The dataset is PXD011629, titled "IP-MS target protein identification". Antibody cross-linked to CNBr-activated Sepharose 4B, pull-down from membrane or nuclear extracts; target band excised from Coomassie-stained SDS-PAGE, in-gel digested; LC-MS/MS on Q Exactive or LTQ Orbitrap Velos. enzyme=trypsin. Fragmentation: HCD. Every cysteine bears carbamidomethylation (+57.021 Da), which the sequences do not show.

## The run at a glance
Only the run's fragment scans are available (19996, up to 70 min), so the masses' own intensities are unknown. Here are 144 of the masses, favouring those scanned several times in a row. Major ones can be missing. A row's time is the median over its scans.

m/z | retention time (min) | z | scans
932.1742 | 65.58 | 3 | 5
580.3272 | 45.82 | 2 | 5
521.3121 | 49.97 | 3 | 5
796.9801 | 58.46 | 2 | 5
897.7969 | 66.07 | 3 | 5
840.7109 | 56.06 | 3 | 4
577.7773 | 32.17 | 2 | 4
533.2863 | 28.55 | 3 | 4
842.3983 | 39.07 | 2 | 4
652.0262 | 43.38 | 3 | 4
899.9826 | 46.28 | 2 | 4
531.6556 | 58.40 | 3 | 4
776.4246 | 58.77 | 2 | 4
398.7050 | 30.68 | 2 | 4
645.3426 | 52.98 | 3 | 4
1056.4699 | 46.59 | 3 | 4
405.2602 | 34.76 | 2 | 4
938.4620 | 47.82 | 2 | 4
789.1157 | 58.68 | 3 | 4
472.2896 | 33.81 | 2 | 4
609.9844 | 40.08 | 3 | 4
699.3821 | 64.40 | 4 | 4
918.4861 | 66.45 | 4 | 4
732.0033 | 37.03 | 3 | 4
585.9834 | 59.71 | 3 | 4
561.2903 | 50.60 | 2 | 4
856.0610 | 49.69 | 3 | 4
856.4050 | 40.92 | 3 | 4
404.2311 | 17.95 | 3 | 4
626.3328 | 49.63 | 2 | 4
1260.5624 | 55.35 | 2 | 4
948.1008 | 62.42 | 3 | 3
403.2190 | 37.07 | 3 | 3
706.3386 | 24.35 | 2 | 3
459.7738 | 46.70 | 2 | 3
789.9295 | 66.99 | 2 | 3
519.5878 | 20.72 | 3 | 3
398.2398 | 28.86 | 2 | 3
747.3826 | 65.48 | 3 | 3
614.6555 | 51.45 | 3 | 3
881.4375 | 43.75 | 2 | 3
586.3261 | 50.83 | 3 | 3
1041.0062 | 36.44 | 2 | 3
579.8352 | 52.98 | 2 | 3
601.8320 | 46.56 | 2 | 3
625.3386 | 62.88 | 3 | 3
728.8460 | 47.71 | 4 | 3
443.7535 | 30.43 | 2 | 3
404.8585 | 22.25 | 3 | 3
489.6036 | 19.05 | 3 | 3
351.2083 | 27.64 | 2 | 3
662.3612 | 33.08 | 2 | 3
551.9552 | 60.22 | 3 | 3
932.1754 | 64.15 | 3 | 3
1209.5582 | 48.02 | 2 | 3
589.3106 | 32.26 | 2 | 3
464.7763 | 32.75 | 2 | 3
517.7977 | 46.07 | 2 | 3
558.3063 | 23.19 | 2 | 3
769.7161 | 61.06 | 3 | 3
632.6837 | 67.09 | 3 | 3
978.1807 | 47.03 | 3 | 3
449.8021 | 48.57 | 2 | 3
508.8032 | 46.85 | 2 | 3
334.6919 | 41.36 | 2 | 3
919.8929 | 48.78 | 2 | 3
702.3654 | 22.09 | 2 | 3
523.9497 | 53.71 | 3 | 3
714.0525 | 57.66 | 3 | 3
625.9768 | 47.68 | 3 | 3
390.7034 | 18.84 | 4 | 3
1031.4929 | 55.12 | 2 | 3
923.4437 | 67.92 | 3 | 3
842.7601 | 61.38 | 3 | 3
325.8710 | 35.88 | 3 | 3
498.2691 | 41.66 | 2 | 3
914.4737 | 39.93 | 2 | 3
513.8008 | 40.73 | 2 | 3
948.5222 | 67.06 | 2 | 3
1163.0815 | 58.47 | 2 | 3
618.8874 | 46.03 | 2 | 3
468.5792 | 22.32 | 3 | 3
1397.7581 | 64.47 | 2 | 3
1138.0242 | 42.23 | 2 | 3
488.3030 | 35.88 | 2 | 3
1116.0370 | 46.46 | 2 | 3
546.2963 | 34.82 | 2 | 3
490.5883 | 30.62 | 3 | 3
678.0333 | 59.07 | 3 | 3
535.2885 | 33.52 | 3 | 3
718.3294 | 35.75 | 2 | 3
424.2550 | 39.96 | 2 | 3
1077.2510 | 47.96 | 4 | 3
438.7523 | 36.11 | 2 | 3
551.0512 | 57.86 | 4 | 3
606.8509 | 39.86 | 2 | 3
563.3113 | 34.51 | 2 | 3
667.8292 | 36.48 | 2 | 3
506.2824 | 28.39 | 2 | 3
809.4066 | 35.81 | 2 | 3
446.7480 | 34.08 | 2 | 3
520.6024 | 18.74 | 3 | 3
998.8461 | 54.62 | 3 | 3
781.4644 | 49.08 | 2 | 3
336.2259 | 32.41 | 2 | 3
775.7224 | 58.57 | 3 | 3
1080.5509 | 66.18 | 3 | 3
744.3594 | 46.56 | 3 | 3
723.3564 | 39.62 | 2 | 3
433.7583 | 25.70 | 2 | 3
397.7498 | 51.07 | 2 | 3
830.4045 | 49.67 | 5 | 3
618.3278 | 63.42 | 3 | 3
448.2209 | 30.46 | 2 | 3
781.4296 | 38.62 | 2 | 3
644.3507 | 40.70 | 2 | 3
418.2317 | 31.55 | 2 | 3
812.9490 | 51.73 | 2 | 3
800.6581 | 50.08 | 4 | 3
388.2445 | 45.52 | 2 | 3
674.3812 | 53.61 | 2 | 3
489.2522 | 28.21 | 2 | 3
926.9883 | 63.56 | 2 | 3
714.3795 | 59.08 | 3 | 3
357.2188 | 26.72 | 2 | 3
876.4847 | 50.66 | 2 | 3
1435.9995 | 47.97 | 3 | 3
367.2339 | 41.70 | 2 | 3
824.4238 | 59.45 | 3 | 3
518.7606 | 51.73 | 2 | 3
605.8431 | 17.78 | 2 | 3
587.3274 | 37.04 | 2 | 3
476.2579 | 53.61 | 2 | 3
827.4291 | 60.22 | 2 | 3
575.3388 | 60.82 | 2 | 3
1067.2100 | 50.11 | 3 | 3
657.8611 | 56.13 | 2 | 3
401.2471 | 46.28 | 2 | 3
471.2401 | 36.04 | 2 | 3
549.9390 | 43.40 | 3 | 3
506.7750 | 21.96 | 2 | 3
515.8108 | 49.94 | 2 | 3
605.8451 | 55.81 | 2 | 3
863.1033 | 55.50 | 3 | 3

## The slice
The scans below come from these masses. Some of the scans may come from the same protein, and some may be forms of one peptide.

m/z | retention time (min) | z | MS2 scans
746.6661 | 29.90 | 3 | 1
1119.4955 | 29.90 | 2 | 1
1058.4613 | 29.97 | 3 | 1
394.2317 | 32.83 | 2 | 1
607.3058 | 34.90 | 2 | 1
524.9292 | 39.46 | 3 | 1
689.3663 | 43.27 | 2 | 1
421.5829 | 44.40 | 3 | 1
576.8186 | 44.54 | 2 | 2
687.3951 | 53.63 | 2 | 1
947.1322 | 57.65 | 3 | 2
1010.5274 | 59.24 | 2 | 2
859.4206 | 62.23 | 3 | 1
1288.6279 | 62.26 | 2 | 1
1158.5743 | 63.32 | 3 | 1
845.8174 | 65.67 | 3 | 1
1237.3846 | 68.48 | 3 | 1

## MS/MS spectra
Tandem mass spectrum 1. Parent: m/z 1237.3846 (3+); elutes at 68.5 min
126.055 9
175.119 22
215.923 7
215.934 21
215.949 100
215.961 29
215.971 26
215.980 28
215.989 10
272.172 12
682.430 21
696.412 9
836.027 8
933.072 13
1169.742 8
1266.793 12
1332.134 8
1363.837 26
Peptide candidates:
* AVLPPTLPQPASHFPPPPPPPPLPPPPPPLAPVLLR as its M+1 isotope (weak, 60%)
Interpreted peaks:
1363.84 y13
175.12 y1
682.43 y13++
933.07 y18++
1266.79 y12
1169.74 y11
836.03 y16++

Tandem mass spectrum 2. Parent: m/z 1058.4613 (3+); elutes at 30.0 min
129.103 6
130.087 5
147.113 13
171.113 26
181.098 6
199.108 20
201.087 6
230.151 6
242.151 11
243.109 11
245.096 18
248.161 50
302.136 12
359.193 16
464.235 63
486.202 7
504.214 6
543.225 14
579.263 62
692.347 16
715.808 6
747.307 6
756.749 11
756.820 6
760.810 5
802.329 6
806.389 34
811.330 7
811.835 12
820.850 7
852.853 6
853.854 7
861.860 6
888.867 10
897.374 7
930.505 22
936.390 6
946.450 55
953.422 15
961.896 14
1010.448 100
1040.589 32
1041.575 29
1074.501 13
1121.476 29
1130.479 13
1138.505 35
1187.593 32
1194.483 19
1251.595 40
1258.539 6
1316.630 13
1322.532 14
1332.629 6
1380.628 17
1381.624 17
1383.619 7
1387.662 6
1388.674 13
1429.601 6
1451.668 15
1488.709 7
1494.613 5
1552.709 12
Peptide candidates:
* TPMSAEM(+31.99)REEQGNQTAELQGM(+15.99)NIDSETK (weak, 50%)
* TPM(+31.99)SAEMREEQGNQTAELQGM(+15.99)NIDSETK (very weak, 35%)
The doubt is over which residue is modified.
Interpreted peaks, taking the likeliest candidate:
1010.45 y9
464.24 y4
579.26 y5
946.45 y9-CH4SO
248.16 y2
1251.60 y11
1138.51 y10
806.39 y7
1187.59 y11-CH4SO
1121.48 y10-NH3
171.11 a2
199.11 b2
1194.48 b10
1381.62 y12 isotope
1380.63 y12
692.35 y6
359.19 y3-H2O
1451.67 y13
953.42 y8
961.90 b17++
1322.53 b11
147.11 y1
1316.63 y12-CH4SO
1074.50 y10-CH4SO
811.84 b14++ isotope
1552.71 y14
302.14 internal-TAE
243.11 internal-NQ
242.15 internal-LQ
888.87 b16-NH3++
897.37 b16++
1488.71 y14-CH4SO
811.33 b14++
230.15 y2-H2O
129.10 y1-H2O
747.31 b13++
802.33 b14-H2O++
936.39 b8
852.85 b15-H2O++
201.09 internal-AE
181.10 b2-H2O
861.86 b15++
1387.66 y13-CH4SO
130.09 y1-NH3

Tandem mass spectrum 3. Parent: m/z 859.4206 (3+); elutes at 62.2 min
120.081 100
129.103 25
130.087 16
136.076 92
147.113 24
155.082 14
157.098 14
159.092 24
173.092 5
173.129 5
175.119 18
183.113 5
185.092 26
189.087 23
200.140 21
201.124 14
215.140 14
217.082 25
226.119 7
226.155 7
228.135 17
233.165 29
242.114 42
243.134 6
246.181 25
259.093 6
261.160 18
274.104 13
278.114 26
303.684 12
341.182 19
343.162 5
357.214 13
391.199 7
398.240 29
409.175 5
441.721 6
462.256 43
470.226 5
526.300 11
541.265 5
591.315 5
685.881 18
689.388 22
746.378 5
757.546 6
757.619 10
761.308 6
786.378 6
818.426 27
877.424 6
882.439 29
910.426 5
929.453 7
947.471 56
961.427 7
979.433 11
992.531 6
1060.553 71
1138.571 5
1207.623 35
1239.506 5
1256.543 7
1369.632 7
Peptide candidates:
* SEGYNDLSLYNLFLEENISEVK (very strong, 99%)
Interpreted peaks:
120.08 imm. F
136.08 imm. Y
1060.55 y9
947.47 y8
462.26 y4
1207.62 y10
233.17 internal-LF-CO
818.43 y7
278.11 internal-YN
246.18 y2
129.10 y1-H2O
217.08 b2
147.11 y1
189.09 a2
689.39 y6
200.14 internal-NL-CO
261.16 internal-LF
228.14 internal-NL
130.09 y1-NH3
201.12 internal-LS
215.14 internal-LE-CO
357.21 y3-H2O
274.10 b3
979.43 b9
929.45 y8-H2O
961.43 b9-H2O
391.20 internal-LYN
1256.54 b11
1369.63 b12
259.09 internal-EE
761.31 b7-H2O
243.13 internal-LE
183.11 internal-LS-H2O
173.13 internal-LS-CO
343.16 internal-NDL

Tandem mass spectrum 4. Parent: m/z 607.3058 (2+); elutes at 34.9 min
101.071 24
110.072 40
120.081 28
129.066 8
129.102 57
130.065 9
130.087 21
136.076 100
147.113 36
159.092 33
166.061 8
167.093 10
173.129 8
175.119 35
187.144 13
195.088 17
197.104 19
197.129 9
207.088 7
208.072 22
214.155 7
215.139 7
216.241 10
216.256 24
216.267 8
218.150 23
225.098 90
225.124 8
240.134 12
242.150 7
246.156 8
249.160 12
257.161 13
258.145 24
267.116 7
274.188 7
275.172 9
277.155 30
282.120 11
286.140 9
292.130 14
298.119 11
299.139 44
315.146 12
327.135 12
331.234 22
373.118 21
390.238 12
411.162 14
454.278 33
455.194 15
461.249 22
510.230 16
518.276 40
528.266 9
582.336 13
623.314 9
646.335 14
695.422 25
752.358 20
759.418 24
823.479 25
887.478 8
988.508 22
Peptide candidates:
* YYQLQPM(+15.99)VR (very strong, 99%)
Interpreted peaks:
136.08 imm. Y
299.14 a2
518.28 y4
175.12 y1
454.28 y4-CH4SO
695.42 y6-CH4SO
823.48 y7-CH4SO
101.07 imm. Q
759.42 y6
455.19 b3
646.34 y5
582.34 y5-CH4SO
257.16 y2-NH3
327.14 b2
887.48 y7
274.19 y2

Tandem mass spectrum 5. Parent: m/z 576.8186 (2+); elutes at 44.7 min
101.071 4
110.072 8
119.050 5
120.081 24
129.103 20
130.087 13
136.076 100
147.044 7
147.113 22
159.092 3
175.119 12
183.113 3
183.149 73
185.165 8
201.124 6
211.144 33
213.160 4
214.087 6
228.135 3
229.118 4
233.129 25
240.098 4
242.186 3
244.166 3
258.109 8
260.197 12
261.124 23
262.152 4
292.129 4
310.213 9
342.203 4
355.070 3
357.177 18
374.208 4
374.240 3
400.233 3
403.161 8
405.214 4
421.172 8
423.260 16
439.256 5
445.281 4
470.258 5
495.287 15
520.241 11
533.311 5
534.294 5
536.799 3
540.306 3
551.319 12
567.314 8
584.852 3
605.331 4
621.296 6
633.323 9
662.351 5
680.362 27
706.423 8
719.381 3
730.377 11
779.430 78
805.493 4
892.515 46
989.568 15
Peptide candidates:
* YPIVEQYLK (very strong, 99%)
Interpreted peaks:
136.08 imm. Y
779.43 y6
183.15 internal-PI-CO
892.52 y7
211.14 internal-PI
680.36 y5
233.13 a2
261.12 b2
147.11 y1
129.10 y1-H2O
357.18 internal-VEQ
423.26 y3
495.29 y8++
989.57 y8
130.09 y1-NH3
551.32 y4
260.20 y2
730.38 b6
520.24 internal-VEQY
310.21 internal-PIV
567.31 internal-PIVEQ
258.11 internal-EQ
403.16 internal-EQY-H2O
185.17 internal-IV-CO
421.17 internal-EQY
201.12 internal-VE-CO
439.26 internal-PIVE
533.31 y4-H2O
662.35 y5-H2O
534.29 y4-NH3
470.26 internal-IVEQ
374.21 b3
213.16 internal-IV
240.10 internal-EQ-H2O
229.12 internal-VE
405.21 internal-QYL
342.20 internal-IVE
101.07 imm. Q
292.13 internal-QY
242.19 y2-H2O

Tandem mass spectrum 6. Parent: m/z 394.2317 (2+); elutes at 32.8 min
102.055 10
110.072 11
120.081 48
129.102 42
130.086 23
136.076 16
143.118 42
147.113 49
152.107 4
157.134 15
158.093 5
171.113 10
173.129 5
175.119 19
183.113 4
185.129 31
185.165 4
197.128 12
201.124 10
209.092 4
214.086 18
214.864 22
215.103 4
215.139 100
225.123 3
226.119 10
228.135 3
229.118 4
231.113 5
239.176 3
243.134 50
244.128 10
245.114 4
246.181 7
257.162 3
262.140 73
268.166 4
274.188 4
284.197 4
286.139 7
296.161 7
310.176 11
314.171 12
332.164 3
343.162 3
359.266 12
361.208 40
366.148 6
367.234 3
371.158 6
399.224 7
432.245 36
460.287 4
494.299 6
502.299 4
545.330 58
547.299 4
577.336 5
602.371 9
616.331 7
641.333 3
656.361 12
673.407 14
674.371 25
Peptide candidates:
* LELAVDK (very strong, 99%)
Interpreted peaks:
215.14 a2
262.14 y2
545.33 y5
243.13 b2
147.11 y1
143.12 internal-AV-CO
129.10 y1-H2O
361.21 y3
432.25 y4
185.13 internal-LA
674.37 y6
130.09 y1-NH3
157.13 internal-LA-CO
314.17 internal-ELA
656.36 y6-H2O
244.13 y2-H2O
171.11 internal-AV
102.06 imm. E
286.14 internal-AVD
399.22 internal-LAVD
296.16 internal-ELA-H2O
245.11 y2-NH3
284.20 internal-LAV
215.10 internal-VD
225.12 b2-H2O

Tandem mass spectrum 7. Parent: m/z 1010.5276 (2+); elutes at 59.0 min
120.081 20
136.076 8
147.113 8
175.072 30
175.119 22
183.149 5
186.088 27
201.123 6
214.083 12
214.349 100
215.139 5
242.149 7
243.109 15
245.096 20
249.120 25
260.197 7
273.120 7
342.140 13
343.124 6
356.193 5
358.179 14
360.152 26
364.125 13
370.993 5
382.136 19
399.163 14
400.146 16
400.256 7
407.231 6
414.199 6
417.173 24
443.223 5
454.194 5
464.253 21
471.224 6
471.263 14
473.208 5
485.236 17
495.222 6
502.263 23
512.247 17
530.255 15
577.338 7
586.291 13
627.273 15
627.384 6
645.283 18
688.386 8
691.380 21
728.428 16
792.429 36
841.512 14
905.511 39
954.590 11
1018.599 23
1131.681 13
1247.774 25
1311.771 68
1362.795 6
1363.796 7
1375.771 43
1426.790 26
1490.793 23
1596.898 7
Peptide candidates:
* SSGQGIDPM(+15.99)LLLTNLGM(+15.99)IK (very strong, 99%)
Interpreted peaks:
1311.77 y12-CH4SO
1375.77 y12
905.51 y8
792.43 y7
175.07 b2
186.09 internal-GQ
360.15 b4
1426.79 y13-CH4SO
417.17 b5
502.26 a6
1490.79 y13
1018.60 y9
691.38 y6
464.25 y4
245.10 internal-PM(+15.99)
645.28 b7
512.25 b6-H2O
728.43 y7-CH4SO
400.15 b5-NH3
530.26 b6
243.11 internal-GQG
627.27 b7-H2O
841.51 y8-CH4SO
399.16 b5-H2O
471.26 internal-PM(+15.99)LL
358.18 internal-PM(+15.99)L
1131.68 y10
342.14 b4-H2O
214.08 b3-H2O
147.11 y1
688.39 y12++
1596.90 y15-CH4SO
260.20 y2
400.26 y4-CH4SO
577.34 y5
273.12 internal-SGQ
627.38 y6-CH4SO
407.23 y3
343.12 b4-NH3
414.20 internal-QGID
356.19 internal-GQGI
473.21 internal-IDPM(+15.99)
215.14 internal-LT

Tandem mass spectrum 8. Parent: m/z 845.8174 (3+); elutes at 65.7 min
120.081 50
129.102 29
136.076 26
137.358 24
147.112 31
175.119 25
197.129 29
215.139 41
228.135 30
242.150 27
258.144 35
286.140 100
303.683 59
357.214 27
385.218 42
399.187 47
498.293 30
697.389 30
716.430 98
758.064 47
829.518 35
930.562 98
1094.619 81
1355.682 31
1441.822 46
Peptide candidates:
* VADVIAQVANLPVSDITISLIQQK (strong, 90%)
Interpreted peaks:
286.14 b3
716.43 y6
930.56 y8
1094.62 b11
399.19 internal-PVSD
1441.82 y13
385.22 y3-H2O
215.14 internal-IT
258.14 a3
829.52 y7
147.11 y1
498.29 b5
228.14 internal-QV
697.39 b7
197.13 internal-PV
129.10 y1-H2O
242.15 internal-IQ

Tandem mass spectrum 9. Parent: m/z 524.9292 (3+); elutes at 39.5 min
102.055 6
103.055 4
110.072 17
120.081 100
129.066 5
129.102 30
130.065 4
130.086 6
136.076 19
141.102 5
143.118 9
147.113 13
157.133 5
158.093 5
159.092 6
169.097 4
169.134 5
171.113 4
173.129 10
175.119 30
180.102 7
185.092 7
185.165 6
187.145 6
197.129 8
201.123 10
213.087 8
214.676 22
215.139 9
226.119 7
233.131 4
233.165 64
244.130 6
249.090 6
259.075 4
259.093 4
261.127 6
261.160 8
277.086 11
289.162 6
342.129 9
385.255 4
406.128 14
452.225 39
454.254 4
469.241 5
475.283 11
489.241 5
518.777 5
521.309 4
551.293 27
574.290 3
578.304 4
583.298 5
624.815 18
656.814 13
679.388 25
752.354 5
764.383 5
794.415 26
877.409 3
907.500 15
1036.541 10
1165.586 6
Peptide candidates:
* FIM(+15.99)EELDKVYNR (very strong, 99%)
Interpreted peaks:
120.08 imm. F
233.17 a2
452.23 y3
175.12 y1
551.29 y4
794.42 y6
679.39 y5
136.08 imm. Y
624.82 y10-CH4SO++
907.50 y7
406.13 internal-M(+15.99)EE
656.81 y10++
277.09 internal-M(+15.99)E
1036.54 y8
261.16 b2
249.09 internal-M(+15.99)E-CO
244.13 internal-DK
289.16 y2
102.06 imm. E
261.13 internal-IM(+15.99)
1165.59 y9
518.78 y8++
583.30 y9++
158.09 y1-NH3
259.08 internal-M(+15.99)E-H2O
259.09 internal-EE
233.13 internal-IM(+15.99)-CO
454.25 y7++
574.29 y9-H2O++

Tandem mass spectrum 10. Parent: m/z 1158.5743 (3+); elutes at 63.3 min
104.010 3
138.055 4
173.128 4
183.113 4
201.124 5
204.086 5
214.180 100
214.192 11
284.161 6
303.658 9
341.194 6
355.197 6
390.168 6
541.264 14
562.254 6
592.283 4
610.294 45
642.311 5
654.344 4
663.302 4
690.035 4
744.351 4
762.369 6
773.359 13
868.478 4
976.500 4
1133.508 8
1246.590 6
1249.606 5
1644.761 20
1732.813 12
Peptide candidates:
* VTTAM(+15.99)ELITPISAGDLLSPDSVLSCLYPGDHGK (strong, 90%)
Interpreted peaks:
610.29 y6
1644.76 y15
541.26 internal-PISAGD
773.36 y7
1133.51 y10
390.17 internal-M(+15.99)EL
355.20 b4-H2O
341.19 y3
1246.59 y11
762.37 b7
284.16 b3-H2O
1249.61 y24++
201.12 b2
976.50 b9
592.28 y6-H2O
173.13 a2
183.11 b2-H2O

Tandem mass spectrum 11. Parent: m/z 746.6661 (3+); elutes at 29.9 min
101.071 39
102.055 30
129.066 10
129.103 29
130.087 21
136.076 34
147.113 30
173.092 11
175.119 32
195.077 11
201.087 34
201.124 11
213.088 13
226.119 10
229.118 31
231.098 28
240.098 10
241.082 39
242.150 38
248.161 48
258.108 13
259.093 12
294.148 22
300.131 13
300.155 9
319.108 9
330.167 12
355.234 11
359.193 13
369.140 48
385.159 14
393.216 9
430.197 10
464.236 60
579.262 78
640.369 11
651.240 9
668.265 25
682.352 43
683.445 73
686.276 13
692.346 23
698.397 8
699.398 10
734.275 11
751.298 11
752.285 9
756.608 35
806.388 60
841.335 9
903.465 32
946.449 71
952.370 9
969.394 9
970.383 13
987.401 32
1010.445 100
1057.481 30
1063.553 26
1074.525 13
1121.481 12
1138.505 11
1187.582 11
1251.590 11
Peptide candidates:
* EEQGNQTAELQGM(+15.99)NIDSETK (very strong, 99%)
Interpreted peaks:
1010.45 y9
579.26 y5
946.45 y9-CH4SO
464.24 y4
806.39 y7
248.16 y2
369.14 b3-H2O
241.08 b2-H2O
101.07 imm. Q
242.15 internal-LQ
201.09 internal-AE
987.40 b9
229.12 internal-ID
102.06 a1
147.11 y1
129.10 y1-H2O
231.10 a2
668.27 b6-H2O
692.35 y6
130.09 y1-NH3
300.13 internal-QGN
970.38 b9-NH3
258.11 internal-EQ
359.19 y3-H2O
686.28 b6
1121.48 y10-NH3
259.09 b2
173.09 internal-TA
201.12 internal-ID-CO
1138.51 y10
1251.59 y11
430.20 internal-QTAE
240.10 internal-EQ-H2O
841.34 b8-NH3
319.11 internal-GM(+15.99)N
969.39 b9-H2O

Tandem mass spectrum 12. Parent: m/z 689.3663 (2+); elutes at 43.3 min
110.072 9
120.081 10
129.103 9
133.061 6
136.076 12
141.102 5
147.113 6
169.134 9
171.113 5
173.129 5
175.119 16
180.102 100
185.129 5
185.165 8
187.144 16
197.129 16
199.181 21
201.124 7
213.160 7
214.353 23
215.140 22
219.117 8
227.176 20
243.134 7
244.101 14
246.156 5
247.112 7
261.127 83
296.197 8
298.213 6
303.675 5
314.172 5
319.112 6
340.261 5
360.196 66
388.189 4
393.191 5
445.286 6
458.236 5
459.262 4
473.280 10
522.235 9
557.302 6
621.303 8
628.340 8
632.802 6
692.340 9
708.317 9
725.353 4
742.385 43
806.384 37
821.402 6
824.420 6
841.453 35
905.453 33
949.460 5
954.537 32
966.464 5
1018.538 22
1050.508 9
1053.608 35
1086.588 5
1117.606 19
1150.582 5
Peptide candidates:
* LM(+15.99)VLVNAVEM(+15.99)AR (very strong, 99%)
Interpreted peaks:
261.13 b2
360.20 b3
742.39 y7-CH4SO
806.38 y7
841.45 y8-CH4SO
1053.61 y10-CH4SO
905.45 y8
954.54 y9-CH4SO
1018.54 y9
1117.61 y10
175.12 y1
197.13 b2-CH4SO
473.28 b4
692.34 y6
522.24 y4
296.20 b3-CH4SO
621.30 y5
628.34 y6-CH4SO
557.30 y5-CH4SO
445.29 a4
393.19 y3
458.24 y4-CH4SO
246.16 y2
459.26 internal-M(+15.99)VLV

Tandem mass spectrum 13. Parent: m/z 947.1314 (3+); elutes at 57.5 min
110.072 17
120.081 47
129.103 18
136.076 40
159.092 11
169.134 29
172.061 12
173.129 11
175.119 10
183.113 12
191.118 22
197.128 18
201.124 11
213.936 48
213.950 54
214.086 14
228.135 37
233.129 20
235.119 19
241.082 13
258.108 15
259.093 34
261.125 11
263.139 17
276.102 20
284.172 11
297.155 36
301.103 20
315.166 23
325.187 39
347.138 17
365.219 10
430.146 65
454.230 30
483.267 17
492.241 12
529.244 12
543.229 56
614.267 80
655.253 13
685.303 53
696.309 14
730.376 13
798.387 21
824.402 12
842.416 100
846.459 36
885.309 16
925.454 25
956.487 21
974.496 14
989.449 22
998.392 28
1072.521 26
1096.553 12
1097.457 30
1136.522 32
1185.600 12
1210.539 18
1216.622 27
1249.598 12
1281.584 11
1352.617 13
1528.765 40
Peptide candidates:
* LNSIM(+15.99)QASLPVQEYLFM(+15.99)PFDQAHK (strong, 90%)
Interpreted peaks:
842.42 y7
120.08 imm. F
136.08 imm. Y
325.19 internal-PVQ
228.14 b2
297.16 b3-H2O
1136.52 y9
454.23 internal-PVQE
1072.52 y9-CH4SO
925.45 y8-CH4SO
315.17 b3
989.45 y8
956.49 b9-H2O
129.10 y1-H2O
483.27 y4
110.07 imm. H
347.14 internal-M(+15.99)QA
974.50 b9
696.31 internal-PFDQAH
730.38 internal-PVQEYL
1185.60 y10-CH4SO
824.40 y7-H2O
1249.60 y10
284.17 y2

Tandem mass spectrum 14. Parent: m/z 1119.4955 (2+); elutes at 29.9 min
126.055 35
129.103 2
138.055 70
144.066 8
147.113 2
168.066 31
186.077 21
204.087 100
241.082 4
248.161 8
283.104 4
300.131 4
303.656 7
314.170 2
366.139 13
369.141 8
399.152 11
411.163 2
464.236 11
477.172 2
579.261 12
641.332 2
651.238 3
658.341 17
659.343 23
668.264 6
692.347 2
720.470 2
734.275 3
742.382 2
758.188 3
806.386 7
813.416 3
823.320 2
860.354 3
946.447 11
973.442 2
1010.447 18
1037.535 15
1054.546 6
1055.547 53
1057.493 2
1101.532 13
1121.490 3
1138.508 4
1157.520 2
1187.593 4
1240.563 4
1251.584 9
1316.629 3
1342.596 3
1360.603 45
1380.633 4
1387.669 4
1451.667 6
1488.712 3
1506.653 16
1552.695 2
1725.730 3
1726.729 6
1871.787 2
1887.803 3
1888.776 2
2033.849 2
The same neutral mass as scan 11, at another charge and at about the same time. The peaks in common include that scan's y2, y4, y5, y6, y7, y9, y10 and y11.
Peptide candidates:
* EEQGNQTAELQGM(+15.99)NIDSETK (very strong, 99%)
Interpreted peaks:
1010.45 y9
579.26 y5
946.45 y9-CH4SO
464.24 y4
1251.58 y11
369.14 b3-H2O
248.16 y2
806.39 y7
668.26 b6-H2O
1451.67 y13
1138.51 y10
1380.63 y12
241.08 b2-H2O
1187.59 y11-CH4SO
1387.67 y13-CH4SO
1121.49 y10-NH3
1316.63 y12-CH4SO
1488.71 y14-CH4SO
147.11 y1
129.10 y1-H2O
692.35 y6

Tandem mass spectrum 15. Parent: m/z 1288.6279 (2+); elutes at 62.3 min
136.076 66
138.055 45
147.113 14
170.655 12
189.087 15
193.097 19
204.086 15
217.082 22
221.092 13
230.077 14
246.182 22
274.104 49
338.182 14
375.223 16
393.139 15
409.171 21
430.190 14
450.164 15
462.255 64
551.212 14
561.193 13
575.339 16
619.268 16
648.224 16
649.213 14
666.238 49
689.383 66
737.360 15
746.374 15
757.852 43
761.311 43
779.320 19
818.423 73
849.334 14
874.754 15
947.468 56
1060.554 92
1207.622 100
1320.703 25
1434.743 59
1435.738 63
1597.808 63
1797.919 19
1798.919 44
Same neutral mass as scan 3, in a different charge state and at about the same time. Recurring here: scan 3's y1, y2, y4, y6, y7, y8, y9 and y10.
Peptide candidates:
* SEGYNDLSLYNLFLEENISEVK (very strong, 99%)
Interpreted peaks:
1207.62 y10
1060.55 y9
818.42 y7
689.38 y6
136.08 imm. Y
462.26 y4
1435.74 y12 isotope
1597.81 y13
1434.74 y12
947.47 y8
274.10 b3
666.24 b6
761.31 b7-H2O
1320.70 y11
217.08 b2
246.18 y2
779.32 b7
193.10 internal-GY-CO
1797.92 y15
575.34 y5
648.22 b6-H2O
375.22 y3
450.16 internal-GYND
393.14 internal-YND
189.09 a2
849.33 b8-NH3
147.11 y1
230.08 internal-ND
649.21 b6-NH3
430.19 internal-NDLS
551.21 b5
221.09 internal-GY

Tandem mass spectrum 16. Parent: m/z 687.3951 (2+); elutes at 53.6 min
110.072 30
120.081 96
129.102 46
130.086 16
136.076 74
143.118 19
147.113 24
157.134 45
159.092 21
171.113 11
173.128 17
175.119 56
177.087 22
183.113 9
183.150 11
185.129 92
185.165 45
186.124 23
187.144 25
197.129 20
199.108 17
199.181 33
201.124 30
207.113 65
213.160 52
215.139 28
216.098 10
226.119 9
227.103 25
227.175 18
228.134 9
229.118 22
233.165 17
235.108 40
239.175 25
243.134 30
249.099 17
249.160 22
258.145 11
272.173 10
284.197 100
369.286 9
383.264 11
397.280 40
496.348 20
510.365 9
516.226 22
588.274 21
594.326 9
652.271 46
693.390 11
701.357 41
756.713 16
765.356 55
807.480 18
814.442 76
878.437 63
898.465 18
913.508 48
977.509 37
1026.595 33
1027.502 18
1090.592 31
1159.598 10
Peptide candidates:
* IAVLVLLNEM(+15.99)SR (very strong, 99%)
Interpreted peaks:
284.20 b3
185.13 b2
814.44 y7-CH4SO
878.44 y7
175.12 y1
765.36 y6
913.51 y8-CH4SO
652.27 y5
157.13 a2
701.36 y6-CH4SO
397.28 b4
977.51 y8
1026.60 y9-CH4SO
1090.59 y9
588.27 y5-CH4SO
496.35 b5
383.26 internal-AVLV
369.29 a4

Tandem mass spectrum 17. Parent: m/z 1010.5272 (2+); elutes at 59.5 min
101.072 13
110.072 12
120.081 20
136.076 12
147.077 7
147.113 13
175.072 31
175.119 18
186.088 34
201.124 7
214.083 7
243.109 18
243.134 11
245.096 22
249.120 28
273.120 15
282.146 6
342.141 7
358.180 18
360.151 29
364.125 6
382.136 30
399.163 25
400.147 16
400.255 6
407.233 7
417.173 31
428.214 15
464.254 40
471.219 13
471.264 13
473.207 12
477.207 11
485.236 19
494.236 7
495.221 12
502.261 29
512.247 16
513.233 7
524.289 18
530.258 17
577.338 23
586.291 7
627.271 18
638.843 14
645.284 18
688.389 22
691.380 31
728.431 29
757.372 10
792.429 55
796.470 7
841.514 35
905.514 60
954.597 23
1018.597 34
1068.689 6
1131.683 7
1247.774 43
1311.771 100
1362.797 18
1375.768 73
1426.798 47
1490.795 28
Same precursor as scan 7. Shared peaks include that scan's y6, y7, y8, y9, y10, y12, y12++ and y13.
Peptide candidates:
* SSGQGIDPM(+15.99)LLLTNLGM(+15.99)IK (very strong, 99%)
Interpreted peaks:
1311.77 y12-CH4SO
1375.77 y12
905.51 y8
792.43 y7
1426.80 y13-CH4SO
464.25 y4
841.51 y8-CH4SO
1018.60 y9
186.09 internal-GQ
417.17 b5
691.38 y6
175.07 b2
728.43 y7-CH4SO
502.26 a6
360.15 b4
1490.80 y13
399.16 b5-H2O
577.34 y5
954.60 y9-CH4SO
688.39 y12++
245.10 internal-PM(+15.99)
645.28 b7
358.18 internal-PM(+15.99)L
627.27 b7-H2O
243.11 internal-GQG
530.26 b6
512.25 b6-H2O
400.15 b5-NH3
273.12 internal-SGQ
101.07 imm. Q
471.26 internal-PM(+15.99)LL
147.11 y1
473.21 internal-IDPM(+15.99)
214.08 b3-H2O
147.08 a2
1131.68 y10
342.14 b4-H2O
513.23 b6-NH3
407.23 y3
400.26 y4-CH4SO

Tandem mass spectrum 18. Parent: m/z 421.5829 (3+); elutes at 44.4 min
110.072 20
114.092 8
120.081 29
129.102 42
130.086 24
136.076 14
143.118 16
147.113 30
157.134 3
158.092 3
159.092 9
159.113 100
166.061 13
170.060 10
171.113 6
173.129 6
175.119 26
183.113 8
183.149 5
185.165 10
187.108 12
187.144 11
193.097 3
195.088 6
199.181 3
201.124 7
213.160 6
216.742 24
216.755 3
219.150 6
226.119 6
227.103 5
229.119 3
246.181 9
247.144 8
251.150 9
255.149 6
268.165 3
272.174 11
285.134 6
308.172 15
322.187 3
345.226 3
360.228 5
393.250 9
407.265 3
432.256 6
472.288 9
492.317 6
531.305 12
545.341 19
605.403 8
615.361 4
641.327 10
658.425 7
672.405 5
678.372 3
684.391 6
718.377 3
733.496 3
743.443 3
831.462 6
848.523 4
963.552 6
Peptide candidates:
* SVLDDKLVFVK (very strong, 99%)
Interpreted peaks:
159.11 a2
129.10 y1-H2O
147.11 y1
120.08 imm. F
130.09 y1-NH3
187.11 b2
393.25 y3
246.18 y2
605.40 y5
492.32 y4
963.55 y8
360.23 internal-LVF
848.52 y7
733.50 y6

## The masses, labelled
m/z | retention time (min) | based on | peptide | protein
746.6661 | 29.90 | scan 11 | EEQGNQTAELQGM(+15.99)NIDSETK | PANX1
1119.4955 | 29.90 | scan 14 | EEQGNQTAELQGM(+15.99)NIDSETK | PANX1
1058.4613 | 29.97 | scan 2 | TPMSAEM(+31.99)REEQGNQTAELQGM(+15.99)NIDSETK (site uncertain) | PANX1
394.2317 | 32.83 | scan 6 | LELAVDK | PANX1
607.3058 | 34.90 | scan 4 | YYQLQPM(+15.99)VR | KCTD15
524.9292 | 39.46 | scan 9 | FIM(+15.99)EELDKVYNR | PANX1
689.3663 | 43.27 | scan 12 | LM(+15.99)VLVNAVEM(+15.99)AR | POLD1
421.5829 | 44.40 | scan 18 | SVLDDKLVFVK | ANO6
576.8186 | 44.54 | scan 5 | YPIVEQYLK | PANX1
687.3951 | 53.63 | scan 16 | IAVLVLLNEM(+15.99)SR | ANAPC5
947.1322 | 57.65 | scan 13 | LNSIM(+15.99)QASLPVQEYLFM(+15.99)PFDQAHK | THOC5
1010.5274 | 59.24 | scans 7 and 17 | SSGQGIDPM(+15.99)LLLTNLGM(+15.99)IK | PANX1
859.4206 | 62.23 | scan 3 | SEGYNDLSLYNLFLEENISEVK | PANX1
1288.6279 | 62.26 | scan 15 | SEGYNDLSLYNLFLEENISEVK | PANX1
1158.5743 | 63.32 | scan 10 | VTTAM(+15.99)ELITPISAGDLLSPDSVLSCLYPGDHGK | THOC5
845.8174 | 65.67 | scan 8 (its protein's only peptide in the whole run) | VADVIAQVANLPVSDITISLIQQK | TRPM2 (rests on one peptide)
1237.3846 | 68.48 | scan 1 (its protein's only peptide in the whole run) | AVLPPTLPQPASHFPPPPPPPPLPPPPPPLAPVLLR as its M+1 isotope (uncertain) | PRR11, if the peptide is right (rests on one peptide)

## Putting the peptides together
- Scans 2, 3, 5, 6, 7, 9, 11, 14, 15 and 17: 7 peptides of Pannexin-1 (PANX1, Q96RD7, Homo sapiens). These scans cover residues 30-36, 141-152, 193-201, 322-343, 356-374 and 382-409 of its 426 residues.
- Scans 10 and 13: 2 peptides of THO complex subunit 5 (THOC5, Q13769, Homo sapiens). These scans cover residues 233-256 and 379-411 of its 683 residues.